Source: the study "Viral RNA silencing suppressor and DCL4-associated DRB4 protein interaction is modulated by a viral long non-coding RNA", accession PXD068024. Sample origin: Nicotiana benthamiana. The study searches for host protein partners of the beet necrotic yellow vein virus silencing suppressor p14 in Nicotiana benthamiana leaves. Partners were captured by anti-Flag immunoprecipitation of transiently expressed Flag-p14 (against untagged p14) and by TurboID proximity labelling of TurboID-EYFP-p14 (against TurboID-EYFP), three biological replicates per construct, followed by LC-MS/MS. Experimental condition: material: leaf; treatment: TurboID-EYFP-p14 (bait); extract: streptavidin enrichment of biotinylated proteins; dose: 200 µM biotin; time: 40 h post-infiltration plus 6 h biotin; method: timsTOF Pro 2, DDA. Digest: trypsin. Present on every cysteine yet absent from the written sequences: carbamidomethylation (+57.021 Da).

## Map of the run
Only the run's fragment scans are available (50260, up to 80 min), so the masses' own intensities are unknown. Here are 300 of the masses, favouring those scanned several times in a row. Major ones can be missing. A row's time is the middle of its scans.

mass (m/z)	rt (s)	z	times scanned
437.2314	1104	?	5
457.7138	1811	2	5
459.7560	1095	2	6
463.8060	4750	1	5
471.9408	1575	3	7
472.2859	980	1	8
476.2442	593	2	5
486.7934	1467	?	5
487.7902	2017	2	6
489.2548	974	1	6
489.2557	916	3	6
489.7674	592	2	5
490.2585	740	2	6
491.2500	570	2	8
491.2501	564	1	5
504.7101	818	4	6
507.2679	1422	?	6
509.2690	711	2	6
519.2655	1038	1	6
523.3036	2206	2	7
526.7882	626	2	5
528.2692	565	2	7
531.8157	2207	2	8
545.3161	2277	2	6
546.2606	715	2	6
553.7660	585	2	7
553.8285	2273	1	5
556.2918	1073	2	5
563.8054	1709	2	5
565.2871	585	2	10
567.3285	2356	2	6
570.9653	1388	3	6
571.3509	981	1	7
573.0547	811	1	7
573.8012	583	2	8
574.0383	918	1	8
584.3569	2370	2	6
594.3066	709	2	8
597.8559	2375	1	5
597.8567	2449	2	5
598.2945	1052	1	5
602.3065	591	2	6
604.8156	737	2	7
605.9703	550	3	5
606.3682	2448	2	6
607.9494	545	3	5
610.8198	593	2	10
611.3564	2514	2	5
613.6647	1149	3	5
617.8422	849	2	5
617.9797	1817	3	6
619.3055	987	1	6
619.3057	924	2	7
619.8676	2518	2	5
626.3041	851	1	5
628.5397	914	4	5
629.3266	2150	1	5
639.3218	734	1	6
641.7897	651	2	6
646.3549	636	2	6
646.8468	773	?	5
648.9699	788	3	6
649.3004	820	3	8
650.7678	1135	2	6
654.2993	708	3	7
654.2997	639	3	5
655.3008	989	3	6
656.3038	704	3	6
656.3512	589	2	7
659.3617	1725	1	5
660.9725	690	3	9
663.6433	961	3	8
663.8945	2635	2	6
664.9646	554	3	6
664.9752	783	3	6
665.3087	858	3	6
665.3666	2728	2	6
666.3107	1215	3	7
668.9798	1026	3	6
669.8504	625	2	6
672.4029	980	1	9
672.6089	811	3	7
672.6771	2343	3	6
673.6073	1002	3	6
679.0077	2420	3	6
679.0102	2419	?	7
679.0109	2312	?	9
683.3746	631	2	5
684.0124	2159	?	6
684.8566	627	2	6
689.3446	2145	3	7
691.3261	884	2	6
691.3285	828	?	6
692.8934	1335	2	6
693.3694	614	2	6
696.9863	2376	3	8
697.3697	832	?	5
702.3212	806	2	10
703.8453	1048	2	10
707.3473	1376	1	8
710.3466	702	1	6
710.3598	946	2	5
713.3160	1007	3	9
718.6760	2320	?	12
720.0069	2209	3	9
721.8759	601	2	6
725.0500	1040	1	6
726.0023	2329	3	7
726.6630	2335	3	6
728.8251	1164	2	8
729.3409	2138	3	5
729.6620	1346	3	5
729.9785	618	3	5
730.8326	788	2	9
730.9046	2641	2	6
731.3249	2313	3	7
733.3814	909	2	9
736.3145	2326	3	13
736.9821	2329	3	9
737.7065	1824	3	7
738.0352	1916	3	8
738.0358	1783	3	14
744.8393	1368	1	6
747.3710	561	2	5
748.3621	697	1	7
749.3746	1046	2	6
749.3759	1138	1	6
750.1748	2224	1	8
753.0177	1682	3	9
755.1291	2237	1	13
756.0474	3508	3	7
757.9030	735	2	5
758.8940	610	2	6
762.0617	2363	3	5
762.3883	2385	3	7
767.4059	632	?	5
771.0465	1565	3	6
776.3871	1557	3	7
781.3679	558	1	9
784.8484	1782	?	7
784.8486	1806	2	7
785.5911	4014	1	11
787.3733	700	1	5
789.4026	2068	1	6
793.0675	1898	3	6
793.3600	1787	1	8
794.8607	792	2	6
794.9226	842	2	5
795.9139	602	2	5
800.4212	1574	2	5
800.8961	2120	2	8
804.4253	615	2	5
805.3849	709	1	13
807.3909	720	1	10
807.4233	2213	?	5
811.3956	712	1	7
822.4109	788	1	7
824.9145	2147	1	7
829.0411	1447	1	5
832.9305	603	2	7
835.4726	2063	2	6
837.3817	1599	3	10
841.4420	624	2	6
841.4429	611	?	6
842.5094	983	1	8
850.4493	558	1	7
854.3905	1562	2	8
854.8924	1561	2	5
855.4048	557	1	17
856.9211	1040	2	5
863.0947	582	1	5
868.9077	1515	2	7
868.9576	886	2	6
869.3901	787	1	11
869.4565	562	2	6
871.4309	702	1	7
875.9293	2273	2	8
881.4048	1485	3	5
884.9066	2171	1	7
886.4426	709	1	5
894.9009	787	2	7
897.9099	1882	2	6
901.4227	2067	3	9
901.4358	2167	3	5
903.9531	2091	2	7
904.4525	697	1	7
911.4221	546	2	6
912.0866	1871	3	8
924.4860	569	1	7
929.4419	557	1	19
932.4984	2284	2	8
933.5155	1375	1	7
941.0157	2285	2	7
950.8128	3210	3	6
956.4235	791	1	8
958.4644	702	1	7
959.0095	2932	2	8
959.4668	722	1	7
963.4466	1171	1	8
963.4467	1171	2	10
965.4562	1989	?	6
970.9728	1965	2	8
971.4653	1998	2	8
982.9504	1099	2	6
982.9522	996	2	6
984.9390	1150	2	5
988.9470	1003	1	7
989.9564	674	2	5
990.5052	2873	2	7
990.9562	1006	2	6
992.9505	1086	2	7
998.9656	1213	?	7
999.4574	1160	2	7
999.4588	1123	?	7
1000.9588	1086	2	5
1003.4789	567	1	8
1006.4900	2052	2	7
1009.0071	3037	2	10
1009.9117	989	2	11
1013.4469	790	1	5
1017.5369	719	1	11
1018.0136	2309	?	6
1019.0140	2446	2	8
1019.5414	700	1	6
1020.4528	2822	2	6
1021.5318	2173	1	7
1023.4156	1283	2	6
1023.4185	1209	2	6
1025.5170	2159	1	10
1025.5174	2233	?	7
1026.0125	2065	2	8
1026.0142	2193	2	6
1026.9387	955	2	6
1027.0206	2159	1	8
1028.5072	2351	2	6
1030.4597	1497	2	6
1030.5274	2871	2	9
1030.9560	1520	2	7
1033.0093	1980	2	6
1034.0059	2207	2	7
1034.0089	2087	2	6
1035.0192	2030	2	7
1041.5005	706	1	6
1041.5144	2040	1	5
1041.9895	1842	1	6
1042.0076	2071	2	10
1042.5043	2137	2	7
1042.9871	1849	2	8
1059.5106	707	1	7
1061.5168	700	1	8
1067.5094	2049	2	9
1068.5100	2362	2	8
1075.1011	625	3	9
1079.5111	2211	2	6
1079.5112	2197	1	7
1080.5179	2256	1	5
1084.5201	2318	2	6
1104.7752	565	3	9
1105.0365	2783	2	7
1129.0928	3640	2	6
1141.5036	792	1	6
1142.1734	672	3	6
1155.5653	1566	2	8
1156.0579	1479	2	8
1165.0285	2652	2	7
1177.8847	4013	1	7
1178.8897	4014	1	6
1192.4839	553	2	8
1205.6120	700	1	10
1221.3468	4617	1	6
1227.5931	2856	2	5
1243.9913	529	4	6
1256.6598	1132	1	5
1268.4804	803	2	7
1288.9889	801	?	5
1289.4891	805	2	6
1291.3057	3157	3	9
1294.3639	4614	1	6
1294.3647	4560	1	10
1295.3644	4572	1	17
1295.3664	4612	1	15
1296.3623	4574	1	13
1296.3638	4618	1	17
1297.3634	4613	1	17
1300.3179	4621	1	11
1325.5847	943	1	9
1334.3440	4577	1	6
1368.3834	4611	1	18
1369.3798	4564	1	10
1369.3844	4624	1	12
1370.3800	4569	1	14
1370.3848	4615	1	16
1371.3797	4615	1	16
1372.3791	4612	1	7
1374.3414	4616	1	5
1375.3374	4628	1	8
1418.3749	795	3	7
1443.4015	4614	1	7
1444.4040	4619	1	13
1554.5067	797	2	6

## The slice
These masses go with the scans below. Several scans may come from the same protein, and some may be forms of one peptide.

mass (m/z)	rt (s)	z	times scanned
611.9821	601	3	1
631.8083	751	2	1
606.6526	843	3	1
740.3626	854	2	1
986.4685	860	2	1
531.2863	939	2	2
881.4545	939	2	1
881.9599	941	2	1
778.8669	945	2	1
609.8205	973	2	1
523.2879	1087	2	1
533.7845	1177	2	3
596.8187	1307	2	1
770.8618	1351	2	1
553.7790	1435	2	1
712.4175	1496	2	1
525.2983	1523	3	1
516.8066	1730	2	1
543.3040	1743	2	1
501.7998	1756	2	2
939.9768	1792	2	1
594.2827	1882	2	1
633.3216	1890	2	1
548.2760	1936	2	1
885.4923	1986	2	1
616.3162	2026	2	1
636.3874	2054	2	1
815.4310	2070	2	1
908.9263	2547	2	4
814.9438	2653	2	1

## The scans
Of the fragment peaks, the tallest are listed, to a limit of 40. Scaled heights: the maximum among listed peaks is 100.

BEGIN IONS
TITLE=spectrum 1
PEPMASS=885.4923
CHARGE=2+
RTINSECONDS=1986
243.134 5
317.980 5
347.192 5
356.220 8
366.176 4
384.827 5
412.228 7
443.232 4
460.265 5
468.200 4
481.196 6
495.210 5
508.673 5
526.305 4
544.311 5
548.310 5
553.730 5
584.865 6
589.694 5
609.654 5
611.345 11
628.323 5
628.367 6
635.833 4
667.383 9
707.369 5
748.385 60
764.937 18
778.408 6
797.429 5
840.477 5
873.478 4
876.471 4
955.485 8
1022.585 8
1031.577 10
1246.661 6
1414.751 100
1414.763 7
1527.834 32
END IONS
Proposed peptide: none found

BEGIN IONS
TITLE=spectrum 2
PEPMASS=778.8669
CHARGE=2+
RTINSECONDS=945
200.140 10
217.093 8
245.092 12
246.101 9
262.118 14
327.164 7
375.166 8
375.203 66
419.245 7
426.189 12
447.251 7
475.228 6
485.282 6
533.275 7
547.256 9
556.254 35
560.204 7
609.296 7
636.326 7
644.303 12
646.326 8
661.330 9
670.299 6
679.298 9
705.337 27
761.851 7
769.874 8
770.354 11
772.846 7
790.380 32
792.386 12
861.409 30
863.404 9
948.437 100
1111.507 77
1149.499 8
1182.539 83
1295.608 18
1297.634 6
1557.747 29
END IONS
Proposed peptide: FNLAYSAEDENKR [0.99]
Source protein: threonine--tRNA ligase (LOC104241330, A0A1U7Y6Y6, Nicotiana sylvestris)
Labelled peaks:
* 245.092 = b2-NH3
* 262.118 = b2
* 375.203 = b3
* 547.256 = y9-H2O(2+)
* 556.254 = y9(2+)
* 609.296 = b5
* 644.303 = y5-NH3
* 661.330 = y5
* 679.298 = b6-NH3
* 705.337 = y12(2+)
* 769.874 = prec-H2O(2+)
* 770.354 = prec-NH3(2+)
* 790.380 = y6
* 861.409 = y7
* 948.437 = y8
* 1111.507 = y9
* 1182.539 = y10
* 1295.608 = y11

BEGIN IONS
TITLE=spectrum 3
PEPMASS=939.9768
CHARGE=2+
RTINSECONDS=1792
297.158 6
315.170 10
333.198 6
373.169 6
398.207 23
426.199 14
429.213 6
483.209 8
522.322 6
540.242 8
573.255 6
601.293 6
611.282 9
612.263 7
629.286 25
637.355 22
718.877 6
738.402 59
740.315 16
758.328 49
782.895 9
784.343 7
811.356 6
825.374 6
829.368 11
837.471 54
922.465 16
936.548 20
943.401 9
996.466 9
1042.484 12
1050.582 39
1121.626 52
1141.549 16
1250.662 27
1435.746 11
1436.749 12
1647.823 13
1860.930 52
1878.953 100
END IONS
Proposed peptide: AAATEGQEANVVTDYVLK [0.99]
Source protein: Pleiotropic drug resistance protein 1 (PDR1, Q76CU2, Nicotiana tabacum)
Labelled peaks:
* 297.158 = b4-H2O
* 315.170 = b4
* 373.169 = AATE internal
* 426.199 = b5-H2O
* 522.322 = y4
* 601.293 = a7
* 611.282 = b7-H2O
* 612.263 = b7-NH3
* 629.286 = b7
* 637.355 = y5
* 738.402 = y6
* 740.315 = b8-H2O
* 758.328 = b8
* 782.895 = y14(2+)
* 811.356 = b9-H2O
* 829.368 = b9
* 837.471 = y7
* 936.548 = y8
* 943.401 = b10
* 1042.484 = b11
* 1050.582 = y9
* 1121.626 = y10
* 1141.549 = b12
* 1250.662 = y11
* 1435.746 = y13
* 1436.749 = y13 M+1
* 1647.823 = y15-H2O
* 1878.953 = prec

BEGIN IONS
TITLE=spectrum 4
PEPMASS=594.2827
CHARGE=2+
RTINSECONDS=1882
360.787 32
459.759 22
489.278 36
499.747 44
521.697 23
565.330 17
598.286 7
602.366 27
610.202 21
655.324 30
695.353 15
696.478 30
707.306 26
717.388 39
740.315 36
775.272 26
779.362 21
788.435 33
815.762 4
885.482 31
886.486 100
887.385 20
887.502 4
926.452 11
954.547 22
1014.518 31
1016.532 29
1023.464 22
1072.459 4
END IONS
Proposed peptide: [Acetyl]-MEPADLSNLR [0.90]
Source protein: Pleiotropic drug resistance protein 1 (PDR1, Q76CU2, Nicotiana tabacum) (or a close relative)
Labelled peaks:
* 489.278 = y4
* 598.286 = PADLSN internal
* 602.366 = y5
* 717.388 = y6
* 788.435 = y7
* 885.482 = y8
* 1014.518 = y9

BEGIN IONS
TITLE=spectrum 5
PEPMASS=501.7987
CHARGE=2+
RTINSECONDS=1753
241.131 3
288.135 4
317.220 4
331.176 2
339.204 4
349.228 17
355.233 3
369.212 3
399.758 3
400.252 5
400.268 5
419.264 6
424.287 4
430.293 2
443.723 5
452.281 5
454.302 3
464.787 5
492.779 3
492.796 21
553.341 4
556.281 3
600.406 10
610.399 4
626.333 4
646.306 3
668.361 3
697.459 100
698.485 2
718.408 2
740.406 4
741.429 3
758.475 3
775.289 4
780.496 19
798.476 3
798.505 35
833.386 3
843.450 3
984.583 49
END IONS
Proposed peptide: GFTPVALAVK [0.90]
Source protein: YTH domain-containing family protein (LOC104216148, A0A1U7VRD4, Nicotiana sylvestris)
Labelled peaks:
* 288.135 = b3-H2O
* 317.220 = y3
* 349.228 = y7(2+)
* 355.233 = VALA internal
* 369.212 = TPVA internal
* 399.758 = y8(2+)
* 492.796 = prec-H2O(2+)
* 600.406 = y6
* 697.459 = y7
* 780.496 = y8-H2O
* 798.505 = y8

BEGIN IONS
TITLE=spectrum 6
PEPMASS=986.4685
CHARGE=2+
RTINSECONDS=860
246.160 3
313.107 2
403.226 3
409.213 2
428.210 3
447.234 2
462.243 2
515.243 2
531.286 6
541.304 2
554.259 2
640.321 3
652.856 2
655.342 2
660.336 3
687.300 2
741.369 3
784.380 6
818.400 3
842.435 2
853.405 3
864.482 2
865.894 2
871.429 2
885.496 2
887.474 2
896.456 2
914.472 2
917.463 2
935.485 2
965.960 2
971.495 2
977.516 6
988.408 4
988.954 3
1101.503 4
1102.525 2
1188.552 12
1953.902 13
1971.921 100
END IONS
Proposed peptide: IQGELNESGPESAEQEVR [0.99]
Source protein: Uncharacterized protein LOC104230725 isoform X1 (LOC104230725, A0A1U7WTH5, Nicotiana sylvestris)
Labelled peaks:
* 403.226 = y3
* 428.210 = b4
* 531.286 = y4
* 541.304 = b5
* 655.342 = b6
* 660.336 = y5
* 784.380 = b7
* 818.400 = y7
* 853.405 = b8-H2O
* 865.894 = y16(2+)
* 871.429 = b8
* 1101.503 = y10
* 1188.552 = y11
* 1971.921 = prec

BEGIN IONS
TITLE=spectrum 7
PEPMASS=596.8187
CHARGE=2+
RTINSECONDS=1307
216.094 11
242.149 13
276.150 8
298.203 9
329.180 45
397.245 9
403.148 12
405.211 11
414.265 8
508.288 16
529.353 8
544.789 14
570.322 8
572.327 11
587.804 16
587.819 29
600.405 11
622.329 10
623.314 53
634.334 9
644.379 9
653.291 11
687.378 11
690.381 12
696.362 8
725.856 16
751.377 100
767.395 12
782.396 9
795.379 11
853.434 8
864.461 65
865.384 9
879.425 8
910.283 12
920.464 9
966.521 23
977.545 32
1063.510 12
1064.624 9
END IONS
Proposed peptide: SQLLQDYVAR [0.99]
Source protein: F-box protein At5g49610-like isoform X1 (LOC104238612, A0A1U7XXP0, Nicotiana sylvestris)
Labelled peaks:
* 216.094 = b2
* 242.149 = QL internal
* 329.180 = b3
* 508.288 = y4
* 544.789 = y9-NH3(2+)
* 570.322 = b5
* 587.819 = prec-H2O(2+)
* 623.314 = y5
* 751.377 = y6
* 864.461 = y7
* 977.545 = y8

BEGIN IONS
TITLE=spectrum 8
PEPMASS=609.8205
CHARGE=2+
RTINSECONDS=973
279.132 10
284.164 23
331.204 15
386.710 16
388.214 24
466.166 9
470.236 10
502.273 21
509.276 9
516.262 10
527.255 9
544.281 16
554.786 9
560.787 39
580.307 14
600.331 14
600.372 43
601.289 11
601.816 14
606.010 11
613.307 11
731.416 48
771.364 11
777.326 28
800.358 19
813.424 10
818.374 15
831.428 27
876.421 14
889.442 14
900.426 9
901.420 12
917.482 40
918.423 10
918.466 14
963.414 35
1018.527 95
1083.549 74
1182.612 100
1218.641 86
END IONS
Proposed peptide: VTTGEMLVGPSK [0.65]; alternatively VTTGEMIVGPSK [0.35]
Source protein: Pleiotropic drug resistance protein 1 (PDR1, Q76CU2, Nicotiana tabacum)
Labelled peaks for the leading candidate:
* 284.164 = b3-H2O
* 331.204 = y3
* 388.214 = y4
* 600.372 = y6
* 731.416 = y7
* 813.424 = b8-H2O
* 831.428 = b8
* 917.482 = y9
* 1018.527 = y10
* 1218.641 = prec

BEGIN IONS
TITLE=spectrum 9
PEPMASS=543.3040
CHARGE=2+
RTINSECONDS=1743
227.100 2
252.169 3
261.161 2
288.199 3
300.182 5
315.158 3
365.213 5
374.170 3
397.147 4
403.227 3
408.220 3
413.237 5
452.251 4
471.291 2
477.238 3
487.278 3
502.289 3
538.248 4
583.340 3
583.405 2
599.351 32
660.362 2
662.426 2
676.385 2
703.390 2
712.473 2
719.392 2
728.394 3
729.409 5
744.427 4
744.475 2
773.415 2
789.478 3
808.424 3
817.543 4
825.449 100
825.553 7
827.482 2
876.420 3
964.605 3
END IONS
Proposed peptide: FLPEPVDIR [0.99]
Source protein: F-box protein At5g49610-like isoform X1 (LOC104238612, A0A1U7XXP0, Nicotiana sylvestris)
Labelled peaks:
* 261.161 = b2
* 288.199 = y2
* 300.182 = y5(2+)
* 403.227 = y3
* 502.289 = y4
* 538.248 = PEPVD internal
* 599.351 = y5
* 728.394 = y6
* 808.424 = y7-NH3
* 825.449 = y7

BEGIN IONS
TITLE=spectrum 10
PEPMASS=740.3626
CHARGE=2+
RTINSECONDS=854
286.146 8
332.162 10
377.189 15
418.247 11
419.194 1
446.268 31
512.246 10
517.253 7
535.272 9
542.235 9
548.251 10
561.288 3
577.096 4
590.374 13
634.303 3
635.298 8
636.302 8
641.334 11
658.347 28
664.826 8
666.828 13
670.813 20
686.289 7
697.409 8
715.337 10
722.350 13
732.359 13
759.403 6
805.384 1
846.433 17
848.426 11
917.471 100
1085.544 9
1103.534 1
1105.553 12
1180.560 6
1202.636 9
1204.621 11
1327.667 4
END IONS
Proposed peptide: YNVWASTPN[Deamidated]GNKK [0.90]
Source protein: YTH domain-containing family protein (LOC104216148, A0A1U7VRD4, Nicotiana sylvestris)
Labelled peaks:
* 377.189 = b3
* 446.268 = y4
* 512.246 = PN[Deamidated]GNK internal
* 561.288 = y5
* 634.303 = b5
* 641.334 = y6-NH3
* 658.347 = y6
* 759.403 = y7
* 846.433 = y8
* 917.471 = y9
* 1085.544 = y10-H2O
* 1103.534 = y10
* 1202.636 = y11

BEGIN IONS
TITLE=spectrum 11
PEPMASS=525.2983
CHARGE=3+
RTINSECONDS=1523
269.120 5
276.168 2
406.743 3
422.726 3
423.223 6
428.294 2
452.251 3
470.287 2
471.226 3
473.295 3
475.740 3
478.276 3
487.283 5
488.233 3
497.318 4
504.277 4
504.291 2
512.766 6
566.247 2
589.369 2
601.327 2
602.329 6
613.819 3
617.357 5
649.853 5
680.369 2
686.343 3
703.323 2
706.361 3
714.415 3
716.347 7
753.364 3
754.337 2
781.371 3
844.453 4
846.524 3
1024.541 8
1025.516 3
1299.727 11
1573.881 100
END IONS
Proposed peptide: FKVEIIKDLPEDK [0.99]
Source protein: threonine--tRNA ligase (LOC104241330, A0A1U7Y6Y6, Nicotiana sylvestris)
Labelled peaks:
* 276.168 = b2
* 422.726 = y7(2+)
* 478.276 = b8-H2O(2+)
* 487.283 = b8(2+)
* 488.233 = y4
* 504.277 = b4
* 589.369 = a5
* 601.327 = y5
* 617.357 = b5
* 649.853 = y11(2+)
* 716.347 = y6
* 844.453 = y7
* 1573.881 = prec

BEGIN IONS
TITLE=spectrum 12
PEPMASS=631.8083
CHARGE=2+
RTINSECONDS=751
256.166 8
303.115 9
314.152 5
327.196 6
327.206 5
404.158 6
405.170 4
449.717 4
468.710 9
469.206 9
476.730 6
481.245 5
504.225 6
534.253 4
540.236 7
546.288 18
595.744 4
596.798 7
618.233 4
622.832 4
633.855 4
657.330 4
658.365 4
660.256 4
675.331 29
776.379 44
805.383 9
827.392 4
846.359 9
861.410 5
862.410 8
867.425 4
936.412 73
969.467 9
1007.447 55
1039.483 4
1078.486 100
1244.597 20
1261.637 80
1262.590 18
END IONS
Proposed peptide: AIAACTEEIER [0.99]
Source protein: Eukaryotic translation initiation factor 2 subunit alpha-like (LOC104216694, A0A1U7VFH0, Nicotiana sylvestris)
Labelled peaks:
* 256.166 = b3
* 303.115 = AAC internal
* 327.206 = b4
* 404.158 = AACT internal
* 468.710 = y7(2+)
* 504.225 = y8(2+)
* 546.288 = y4
* 675.331 = y5
* 776.379 = y6
* 846.359 = b8
* 936.412 = y7
* 1007.447 = y8
* 1078.486 = y9

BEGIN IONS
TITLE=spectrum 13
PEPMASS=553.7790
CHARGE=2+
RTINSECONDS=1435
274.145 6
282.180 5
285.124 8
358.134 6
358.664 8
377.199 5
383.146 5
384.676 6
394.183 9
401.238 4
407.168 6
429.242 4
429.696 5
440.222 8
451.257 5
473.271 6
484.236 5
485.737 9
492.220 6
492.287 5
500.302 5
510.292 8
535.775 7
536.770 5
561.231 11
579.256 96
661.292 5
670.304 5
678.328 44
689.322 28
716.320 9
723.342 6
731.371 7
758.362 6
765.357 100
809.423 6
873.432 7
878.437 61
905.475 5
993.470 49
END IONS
Proposed peptide: IDISVSDAMR [0.99]
Source protein: threonine--tRNA ligase (LOC104241330, A0A1U7Y6Y6, Nicotiana sylvestris)
Labelled peaks:
* 377.199 = y3
* 401.238 = a4
* 429.242 = b4
* 492.220 = y4
* 510.292 = b5-H2O
* 579.256 = y5
* 661.292 = y6-NH3
* 678.328 = y6
* 765.357 = y7
* 878.437 = y8
* 993.470 = y9

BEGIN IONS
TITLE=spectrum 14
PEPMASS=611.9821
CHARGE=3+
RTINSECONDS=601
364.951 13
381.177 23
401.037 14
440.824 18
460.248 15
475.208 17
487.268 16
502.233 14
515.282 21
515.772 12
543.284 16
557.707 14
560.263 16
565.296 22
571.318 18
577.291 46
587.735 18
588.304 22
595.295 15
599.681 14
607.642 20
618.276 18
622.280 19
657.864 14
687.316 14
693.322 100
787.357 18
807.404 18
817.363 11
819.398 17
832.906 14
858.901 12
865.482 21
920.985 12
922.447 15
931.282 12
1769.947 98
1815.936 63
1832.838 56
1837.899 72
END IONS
Proposed peptide: AVSEREDKLLAEQM[Oxidation]AK [0.90]
Source protein: Eukaryotic translation initiation factor 2 subunit alpha-like (LOC104216694, A0A1U7VFH0, Nicotiana sylvestris)
Labelled peaks:
* 460.248 = y8(2+)
* 515.282 = y9-H2O(2+)
* 543.284 = b5
* 571.318 = b10(2+)
* 588.304 = y15(3+)
* 622.280 = y5
* 693.322 = y6
* 787.357 = b7

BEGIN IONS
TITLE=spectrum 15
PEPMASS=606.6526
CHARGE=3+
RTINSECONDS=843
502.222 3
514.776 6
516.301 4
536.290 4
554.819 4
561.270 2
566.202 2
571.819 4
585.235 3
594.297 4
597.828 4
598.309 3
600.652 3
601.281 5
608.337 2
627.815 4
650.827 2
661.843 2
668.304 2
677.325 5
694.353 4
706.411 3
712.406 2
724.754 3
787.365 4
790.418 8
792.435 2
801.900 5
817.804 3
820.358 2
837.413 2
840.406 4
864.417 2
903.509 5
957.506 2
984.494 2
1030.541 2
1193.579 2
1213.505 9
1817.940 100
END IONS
Proposed peptide: AVSEREDKLLAEQMAK [0.90]
Source protein: Eukaryotic translation initiation factor 2 subunit alpha-like (LOC104216694, A0A1U7VFH0, Nicotiana sylvestris)
Labelled peaks:
* 514.776 = b9(2+)
* 516.301 = y9(2+)
* 597.828 = b11-H2O(2+)
* 600.652 = prec-H2O(3+)
* 677.325 = y6
* 787.365 = b7
* 790.418 = y7
* 903.509 = y8

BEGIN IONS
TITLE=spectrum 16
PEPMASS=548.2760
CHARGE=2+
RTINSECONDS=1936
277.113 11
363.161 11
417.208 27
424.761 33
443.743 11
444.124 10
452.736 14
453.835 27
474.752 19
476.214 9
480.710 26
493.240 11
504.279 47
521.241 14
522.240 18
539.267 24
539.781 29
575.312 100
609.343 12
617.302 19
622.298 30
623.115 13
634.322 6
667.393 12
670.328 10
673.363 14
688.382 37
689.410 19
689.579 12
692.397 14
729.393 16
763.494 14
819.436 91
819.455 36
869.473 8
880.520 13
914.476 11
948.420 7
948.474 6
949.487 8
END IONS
Proposed peptide: FEMLAELSR [0.95]
Source protein: Pleiotropic drug resistance protein 1 (PDR1, Q76CU2, Nicotiana tabacum)
Labelled peaks:
* 277.113 = b2
* 474.752 = y8(2+)
* 504.279 = y4
* 521.241 = b4
* 539.267 = prec-H2O(2+)
* 575.312 = y5
* 819.436 = y7
* 948.474 = y8

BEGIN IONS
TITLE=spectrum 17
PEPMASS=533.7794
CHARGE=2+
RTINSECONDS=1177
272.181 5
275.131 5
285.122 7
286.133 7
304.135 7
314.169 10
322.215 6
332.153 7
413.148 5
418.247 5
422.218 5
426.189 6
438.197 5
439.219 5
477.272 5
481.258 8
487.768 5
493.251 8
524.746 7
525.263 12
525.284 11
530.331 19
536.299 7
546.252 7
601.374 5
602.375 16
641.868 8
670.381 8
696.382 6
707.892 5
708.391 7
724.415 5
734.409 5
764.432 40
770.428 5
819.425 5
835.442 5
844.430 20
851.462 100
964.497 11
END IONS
Proposed peptide: SQSYALELR [0.98]
Source protein: threonine--tRNA ligase (LOC104241330, A0A1U7Y6Y6, Nicotiana sylvestris)
Labelled peaks:
* 275.131 = a3
* 285.122 = b3-H2O
* 314.169 = ALE internal
* 481.258 = y8-H2O(2+)
* 525.263 = prec-NH3(2+)
* 530.331 = y4
* 601.374 = y5
* 764.432 = y6
* 851.462 = y7

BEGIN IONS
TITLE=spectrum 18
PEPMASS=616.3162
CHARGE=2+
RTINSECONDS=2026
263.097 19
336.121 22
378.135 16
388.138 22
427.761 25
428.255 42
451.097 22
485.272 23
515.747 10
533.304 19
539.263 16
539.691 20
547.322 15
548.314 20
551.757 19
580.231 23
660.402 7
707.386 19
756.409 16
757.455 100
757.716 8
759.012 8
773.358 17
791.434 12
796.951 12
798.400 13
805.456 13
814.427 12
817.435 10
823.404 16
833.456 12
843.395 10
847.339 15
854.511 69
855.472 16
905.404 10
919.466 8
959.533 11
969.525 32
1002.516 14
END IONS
Proposed peptide: DFDPPISALTR [0.99]
Source protein: Uncharacterized protein LOC104230725 isoform X1 (LOC104230725, A0A1U7WTH5, Nicotiana sylvestris)
Labelled peaks:
* 378.135 = b3
* 427.761 = y8(2+)
* 485.272 = y9(2+)
* 547.322 = y5
* 660.402 = y6
* 757.455 = y7
* 843.395 = b8
* 854.511 = y8
* 969.525 = y9

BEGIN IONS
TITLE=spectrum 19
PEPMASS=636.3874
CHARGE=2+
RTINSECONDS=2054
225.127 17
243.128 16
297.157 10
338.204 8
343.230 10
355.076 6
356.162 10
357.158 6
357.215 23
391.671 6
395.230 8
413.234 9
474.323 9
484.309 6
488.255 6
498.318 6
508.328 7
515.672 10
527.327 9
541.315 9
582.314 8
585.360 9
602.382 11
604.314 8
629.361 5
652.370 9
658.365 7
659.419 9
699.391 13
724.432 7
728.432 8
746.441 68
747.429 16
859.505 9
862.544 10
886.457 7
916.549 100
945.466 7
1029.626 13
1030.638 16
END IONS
Proposed peptide: EIIGLSGQTLLK [0.90]
Source protein: Adrenodoxin, mitochondrial-like (LOC104234034, A0A1U7XFV2, Nicotiana sylvestris)
Labelled peaks:
* 225.127 = b2-H2O
* 338.204 = b3-H2O
* 395.230 = b4-H2O
* 413.234 = b4
* 474.323 = y4
* 585.360 = y5-NH3
* 602.382 = y5
* 652.370 = b7-H2O
* 659.419 = y6
* 728.432 = y7-H2O
* 746.441 = y7
* 916.549 = y9
* 1029.626 = y10
* 1030.638 = y10 M+1

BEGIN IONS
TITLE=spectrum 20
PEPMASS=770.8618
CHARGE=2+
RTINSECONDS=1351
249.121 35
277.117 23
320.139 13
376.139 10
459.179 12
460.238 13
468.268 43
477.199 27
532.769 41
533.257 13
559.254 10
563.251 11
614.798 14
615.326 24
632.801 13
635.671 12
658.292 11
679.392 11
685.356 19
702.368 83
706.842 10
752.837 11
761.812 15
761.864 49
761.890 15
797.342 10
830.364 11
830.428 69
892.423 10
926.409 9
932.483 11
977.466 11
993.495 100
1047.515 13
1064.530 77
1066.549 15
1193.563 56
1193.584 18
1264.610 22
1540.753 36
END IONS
Proposed peptide: EFAEAYQSFHVGR [0.99]
Source protein: Pleiotropic drug resistance protein 1 (PDR1, Q76CU2, Nicotiana tabacum)
Labelled peaks:
* 249.121 = a2
* 277.117 = b2
* 468.268 = y4
* 477.199 = b4
* 532.769 = y9(2+)
* 632.801 = y11(2+)
* 702.368 = y6
* 761.864 = prec-H2O(2+)
* 830.428 = y7
* 993.495 = y8
* 1047.515 = y9-NH3
* 1064.530 = y9
* 1193.563 = y10
* 1264.610 = y11

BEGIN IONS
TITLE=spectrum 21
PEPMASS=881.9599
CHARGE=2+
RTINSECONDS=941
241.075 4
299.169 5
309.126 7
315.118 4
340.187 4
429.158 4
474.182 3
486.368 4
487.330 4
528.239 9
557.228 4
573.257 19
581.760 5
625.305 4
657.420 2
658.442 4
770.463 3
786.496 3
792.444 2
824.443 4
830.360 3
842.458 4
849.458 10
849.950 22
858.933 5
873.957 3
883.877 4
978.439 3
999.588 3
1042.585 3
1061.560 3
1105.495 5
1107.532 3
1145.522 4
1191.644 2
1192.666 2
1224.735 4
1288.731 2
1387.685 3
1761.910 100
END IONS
Proposed peptide: DTQEVKM[Oxidation]EQGLQVIK via the M+1 peak [0.70]
Source protein: YTH domain-containing family protein (LOC104216148, A0A1U7VRD4, Nicotiana sylvestris), if the peptide is right
Labelled peaks:
* 474.182 = b4
* 487.330 = y4
* 573.257 = b5
* 581.760 = b10(2+)
* 657.420 = y6
* 830.360 = b7-H2O
* 849.458 = prec-CH4SO(2+)
* 1061.560 = y9
* 1105.495 = b9
* 1224.735 = y11-CH4SO
* 1288.731 = y11
* 1761.910 = prec

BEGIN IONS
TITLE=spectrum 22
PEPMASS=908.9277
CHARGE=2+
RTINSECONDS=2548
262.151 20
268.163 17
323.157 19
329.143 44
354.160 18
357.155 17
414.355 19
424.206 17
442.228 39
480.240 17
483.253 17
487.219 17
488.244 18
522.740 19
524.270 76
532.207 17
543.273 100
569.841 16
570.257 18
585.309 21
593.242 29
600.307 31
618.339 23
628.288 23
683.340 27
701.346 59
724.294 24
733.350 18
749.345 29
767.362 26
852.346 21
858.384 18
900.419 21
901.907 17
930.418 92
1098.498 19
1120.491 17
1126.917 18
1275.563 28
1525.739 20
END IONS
Proposed peptide: unknown

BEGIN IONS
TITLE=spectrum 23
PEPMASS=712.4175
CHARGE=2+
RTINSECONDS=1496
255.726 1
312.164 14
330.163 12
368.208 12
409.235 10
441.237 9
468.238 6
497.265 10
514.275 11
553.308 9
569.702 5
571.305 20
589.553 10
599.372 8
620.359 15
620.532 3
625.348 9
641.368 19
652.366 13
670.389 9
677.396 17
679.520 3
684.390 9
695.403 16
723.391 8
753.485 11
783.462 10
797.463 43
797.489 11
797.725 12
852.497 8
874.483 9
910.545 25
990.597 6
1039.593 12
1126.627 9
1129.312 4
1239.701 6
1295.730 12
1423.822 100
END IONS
Proposed peptide: ALISELGVPRPGSK [0.99]
Source protein: Pleiotropic drug resistance protein 1 (PDR1, Q76CU2, Nicotiana tabacum)
Labelled peaks:
* 620.359 = y12(2+)
* 641.368 = y6
* 684.390 = b7
* 783.462 = b8
* 797.463 = y8
* 910.545 = y9
* 1039.593 = y10
* 1126.627 = y11
* 1239.701 = y12
* 1423.822 = prec

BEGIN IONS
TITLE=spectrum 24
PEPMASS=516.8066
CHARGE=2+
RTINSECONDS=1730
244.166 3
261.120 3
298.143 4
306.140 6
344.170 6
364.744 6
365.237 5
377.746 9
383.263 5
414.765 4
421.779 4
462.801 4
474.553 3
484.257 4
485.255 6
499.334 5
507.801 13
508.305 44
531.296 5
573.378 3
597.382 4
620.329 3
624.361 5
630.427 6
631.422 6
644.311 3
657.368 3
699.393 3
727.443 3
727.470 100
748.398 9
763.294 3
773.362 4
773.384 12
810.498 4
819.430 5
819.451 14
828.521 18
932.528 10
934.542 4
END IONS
Proposed peptide: GFTPVTLAVK [0.90]
Source protein: a variant or close relative of YTH domain-containing family protein (LOC104216148, A0A1U7VRD4, Nicotiana sylvestris)
Labelled peaks:
* 306.140 = b3
* 414.765 = y8(2+)
* 484.257 = b5-H2O
* 507.801 = prec-H2O(2+)
* 630.427 = y6
* 727.470 = y7
* 810.498 = y8-H2O
* 828.521 = y8

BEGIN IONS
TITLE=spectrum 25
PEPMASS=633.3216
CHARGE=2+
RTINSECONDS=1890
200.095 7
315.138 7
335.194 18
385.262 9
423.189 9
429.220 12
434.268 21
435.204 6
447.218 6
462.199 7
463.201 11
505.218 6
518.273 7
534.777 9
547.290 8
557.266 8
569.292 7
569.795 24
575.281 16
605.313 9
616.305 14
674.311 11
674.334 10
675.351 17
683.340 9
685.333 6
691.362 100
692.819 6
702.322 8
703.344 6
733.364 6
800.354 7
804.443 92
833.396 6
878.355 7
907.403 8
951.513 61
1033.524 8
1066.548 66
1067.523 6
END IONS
Proposed peptide: GAADFLQEVTSK [0.99]
Source protein: a variant or close relative of Pleiotropic drug resistance protein 1 (PDR1, Q76CU2, Nicotiana tabacum)
Labelled peaks:
* 335.194 = y3
* 434.268 = y4
* 462.199 = b5
* 547.290 = a6
* 557.266 = b6-H2O
* 569.292 = y10(2+)
* 575.281 = b6
* 674.334 = y6-NH3
* 675.351 = a7
* 685.333 = b7-H2O
* 691.362 = y6
* 703.344 = b7
* 804.443 = y7
* 951.513 = y8
* 1066.548 = y9

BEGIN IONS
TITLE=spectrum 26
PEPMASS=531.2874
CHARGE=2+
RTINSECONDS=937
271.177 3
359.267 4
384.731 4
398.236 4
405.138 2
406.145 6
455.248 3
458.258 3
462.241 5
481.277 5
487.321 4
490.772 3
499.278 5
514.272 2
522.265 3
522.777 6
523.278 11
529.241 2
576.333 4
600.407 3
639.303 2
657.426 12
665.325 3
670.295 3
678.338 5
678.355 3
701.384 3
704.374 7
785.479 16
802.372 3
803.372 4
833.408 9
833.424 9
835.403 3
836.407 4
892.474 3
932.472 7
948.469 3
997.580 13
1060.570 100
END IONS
Proposed peptide: M[Oxidation]EQGLQVIK [0.99]
Source protein: YTH domain-containing family protein (LOC104216148, A0A1U7VRD4, Nicotiana sylvestris)
Labelled peaks:
* 359.267 = y3
* 384.731 = y7-NH3(2+)
* 405.138 = b3
* 487.321 = y4
* 522.777 = prec-NH3(2+)
* 600.407 = y5
* 639.303 = b6-CH4SO
* 657.426 = y6
* 785.479 = y7
* 802.372 = b7

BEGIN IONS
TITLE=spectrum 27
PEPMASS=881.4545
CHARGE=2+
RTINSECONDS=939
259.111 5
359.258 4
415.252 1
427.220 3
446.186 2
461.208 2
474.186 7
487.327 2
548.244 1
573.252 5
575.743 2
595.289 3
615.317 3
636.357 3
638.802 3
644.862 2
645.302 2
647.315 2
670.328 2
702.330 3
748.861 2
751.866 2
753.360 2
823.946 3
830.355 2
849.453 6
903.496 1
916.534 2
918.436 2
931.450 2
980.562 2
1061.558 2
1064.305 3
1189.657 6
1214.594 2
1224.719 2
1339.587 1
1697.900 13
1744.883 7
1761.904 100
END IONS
Proposed peptide: DTQEVKM[Oxidation]EQGLQVIK [0.99]
Source protein: YTH domain-containing family protein (LOC104216148, A0A1U7VRD4, Nicotiana sylvestris)
Labelled peaks:
* 474.186 = b4
* 487.327 = y4
* 573.252 = b5
* 636.357 = y11-NH3(2+)
* 644.862 = y11(2+)
* 702.330 = b12(2+)
* 751.866 = b13(2+)
* 823.946 = y14(2+)
* 1061.558 = y9
* 1189.657 = y10
* 1761.904 = prec

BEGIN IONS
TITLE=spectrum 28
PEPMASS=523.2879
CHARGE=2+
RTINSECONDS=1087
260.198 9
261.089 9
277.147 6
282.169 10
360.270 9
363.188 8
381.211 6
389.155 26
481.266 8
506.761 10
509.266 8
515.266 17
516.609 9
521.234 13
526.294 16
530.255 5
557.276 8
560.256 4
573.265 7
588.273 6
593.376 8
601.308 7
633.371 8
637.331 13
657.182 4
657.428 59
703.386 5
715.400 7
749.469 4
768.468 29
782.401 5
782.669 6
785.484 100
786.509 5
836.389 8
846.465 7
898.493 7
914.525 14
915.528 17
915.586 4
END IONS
Proposed peptide: MEQGLQVIK [0.98]
Source protein: YTH domain-containing family protein (LOC104216148, A0A1U7VRD4, Nicotiana sylvestris)
Labelled peaks:
* 260.198 = y2
* 261.089 = b2
* 657.428 = y6
* 768.468 = y7-NH3
* 785.484 = y7
* 914.525 = y8

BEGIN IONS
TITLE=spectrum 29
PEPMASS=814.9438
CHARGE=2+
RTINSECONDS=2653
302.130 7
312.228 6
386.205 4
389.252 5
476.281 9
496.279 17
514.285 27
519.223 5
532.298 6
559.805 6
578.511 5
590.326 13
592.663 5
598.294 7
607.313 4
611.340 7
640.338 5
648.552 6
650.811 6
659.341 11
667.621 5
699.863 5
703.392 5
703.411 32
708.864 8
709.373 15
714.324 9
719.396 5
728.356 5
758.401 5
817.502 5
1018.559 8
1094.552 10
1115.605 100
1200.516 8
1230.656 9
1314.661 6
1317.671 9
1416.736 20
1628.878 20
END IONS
Proposed peptide: LVVSDPDSILNSLTR [0.99]
Source protein: Eukaryotic translation initiation factor 2 subunit alpha-like (LOC104216694, A0A1U7VFH0, Nicotiana sylvestris)
Labelled peaks:
* 312.228 = b3
* 389.252 = y3
* 476.281 = y4
* 496.279 = b5-H2O
* 514.285 = b5
* 590.326 = y5
* 607.313 = y11-NH3(2+)
* 611.340 = b6
* 650.811 = y12-NH3(2+)
* 659.341 = y12(2+)
* 699.863 = y13-H2O(2+)
* 703.411 = y6
* 708.864 = y13(2+)
* 758.401 = y14(2+)
* 1018.559 = y9
* 1115.605 = y10
* 1230.656 = y11
* 1317.671 = y12
* 1416.736 = y13
* 1628.878 = prec

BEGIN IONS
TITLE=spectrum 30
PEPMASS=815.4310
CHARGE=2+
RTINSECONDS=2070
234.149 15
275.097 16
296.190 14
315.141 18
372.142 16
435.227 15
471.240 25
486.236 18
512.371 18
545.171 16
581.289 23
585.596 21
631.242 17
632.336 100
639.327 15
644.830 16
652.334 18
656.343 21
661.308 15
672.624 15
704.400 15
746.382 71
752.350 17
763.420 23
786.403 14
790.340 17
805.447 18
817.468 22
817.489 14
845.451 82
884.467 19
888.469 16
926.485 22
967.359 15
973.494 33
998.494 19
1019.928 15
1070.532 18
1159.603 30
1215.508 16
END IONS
Proposed peptide: LVVSDPDSILN[Deamidated]SLTR [0.30]
Source protein: Eukaryotic translation initiation factor 2 subunit alpha-like (LOC104216694, A0A1U7VFH0, Nicotiana sylvestris), if the peptide is right
Labelled peaks:
* 704.400 = y6
* 817.468 = y7
* 926.485 = b9

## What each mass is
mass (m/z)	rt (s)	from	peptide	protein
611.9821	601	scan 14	AVSEREDKLLAEQM[Oxidation]AK	Eukaryotic translation initiation factor 2 subunit alpha-like (A0A1U7VFH0)
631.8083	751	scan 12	AIAACTEEIER	Eukaryotic translation initiation factor 2 subunit alpha-like (A0A1U7VFH0)
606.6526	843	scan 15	AVSEREDKLLAEQMAK	Eukaryotic translation initiation factor 2 subunit alpha-like (A0A1U7VFH0)
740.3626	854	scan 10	YNVWASTPN[Deamidated]GNKK	YTH domain-containing family protein (A0A1U7VRD4)
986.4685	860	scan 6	IQGELNESGPESAEQEVR	Uncharacterized protein LOC104230725 isoform X1 (A0A1U7WTH5)
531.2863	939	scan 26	M[Oxidation]EQGLQVIK	YTH domain-containing family protein (A0A1U7VRD4)
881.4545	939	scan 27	DTQEVKM[Oxidation]EQGLQVIK	YTH domain-containing family protein (A0A1U7VRD4)
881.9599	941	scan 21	DTQEVKM[Oxidation]EQGLQVIK via the M+1 peak (uncertain)	YTH domain-containing family protein (A0A1U7VRD4), if the peptide is right
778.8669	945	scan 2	FNLAYSAEDENKR	threonine--tRNA ligase (A0A1U7Y6Y6)
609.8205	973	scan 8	VTTGEMLVGPSK (I or L uncertain)	PDR1
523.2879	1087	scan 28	MEQGLQVIK	YTH domain-containing family protein (A0A1U7VRD4)
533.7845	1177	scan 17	SQSYALELR	threonine--tRNA ligase (A0A1U7Y6Y6)
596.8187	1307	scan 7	SQLLQDYVAR	F-box protein At5g49610-like isoform X1 (A0A1U7XXP0)
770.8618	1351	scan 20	EFAEAYQSFHVGR	PDR1
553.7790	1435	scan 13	IDISVSDAMR	threonine--tRNA ligase (A0A1U7Y6Y6)
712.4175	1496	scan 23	ALISELGVPRPGSK	PDR1
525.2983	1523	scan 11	FKVEIIKDLPEDK	threonine--tRNA ligase (A0A1U7Y6Y6)
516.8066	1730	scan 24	GFTPVTLAVK	a variant or close relative of YTH domain-containing family protein (A0A1U7VRD4)
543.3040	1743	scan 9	FLPEPVDIR	F-box protein At5g49610-like isoform X1 (A0A1U7XXP0)
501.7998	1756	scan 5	GFTPVALAVK	YTH domain-containing family protein (A0A1U7VRD4)
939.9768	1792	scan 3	AAATEGQEANVVTDYVLK	PDR1
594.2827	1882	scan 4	[Acetyl]-MEPADLSNLR	PDR1 (or a close relative)
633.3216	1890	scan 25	GAADFLQEVTSK	a variant or close relative of PDR1
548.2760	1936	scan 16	FEMLAELSR	PDR1
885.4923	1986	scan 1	unlabelled	-
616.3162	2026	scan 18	DFDPPISALTR	Uncharacterized protein LOC104230725 isoform X1 (A0A1U7WTH5)
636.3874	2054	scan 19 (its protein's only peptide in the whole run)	EIIGLSGQTLLK	Adrenodoxin, mitochondrial-like (A0A1U7XFV2) (rests on one peptide)
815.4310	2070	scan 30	LVVSDPDSILN[Deamidated]SLTR (only a guess)	Eukaryotic translation initiation factor 2 subunit alpha-like (A0A1U7VFH0), if the peptide is right
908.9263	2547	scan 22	unlabelled	-
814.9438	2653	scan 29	LVVSDPDSILNSLTR	Eukaryotic translation initiation factor 2 subunit alpha-like (A0A1U7VFH0)

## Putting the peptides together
- Scans 2, 11, 13 and 17: 4 peptides of threonine--tRNA ligase (LOC104241330, A0A1U7Y6Y6, Nicotiana sylvestris). These scans cover residues 245-257, 554-563, 581-593 and 640-648 of its 725 residues.
- Scans 3, 4, 8, 16, 20, 23 and 25: 7 peptides of Pleiotropic drug resistance protein 1 (PDR1, Q76CU2, Nicotiana tabacum) or of its close relatives.
- Scans 5, 10, 24, 26, 27 and 28: 5 peptides of YTH domain-containing family protein (LOC104216148, A0A1U7VRD4, Nicotiana sylvestris) or of its close relatives. Scan 21 may belong here too.
- Scans 6 and 18: 2 peptides of Uncharacterized protein LOC104230725 isoform X1 (LOC104230725, A0A1U7WTH5, Nicotiana sylvestris). These scans cover residues 46-63 and 403-413 of its 1238 residues.
- Scans 7 and 9: 2 peptides of F-box protein At5g49610-like isoform X1 (LOC104238612, A0A1U7XXP0, Nicotiana sylvestris). These scans cover residues 107-115 and 244-253 of its 367 residues.
- Scans 12, 14, 15 and 29: 3 peptides of Eukaryotic translation initiation factor 2 subunit alpha-like (LOC104216694, A0A1U7VFH0, Nicotiana sylvestris). These scans cover residues 151-165, 270-280 and 293-308 of its 343 residues. Scan 30 may belong here too.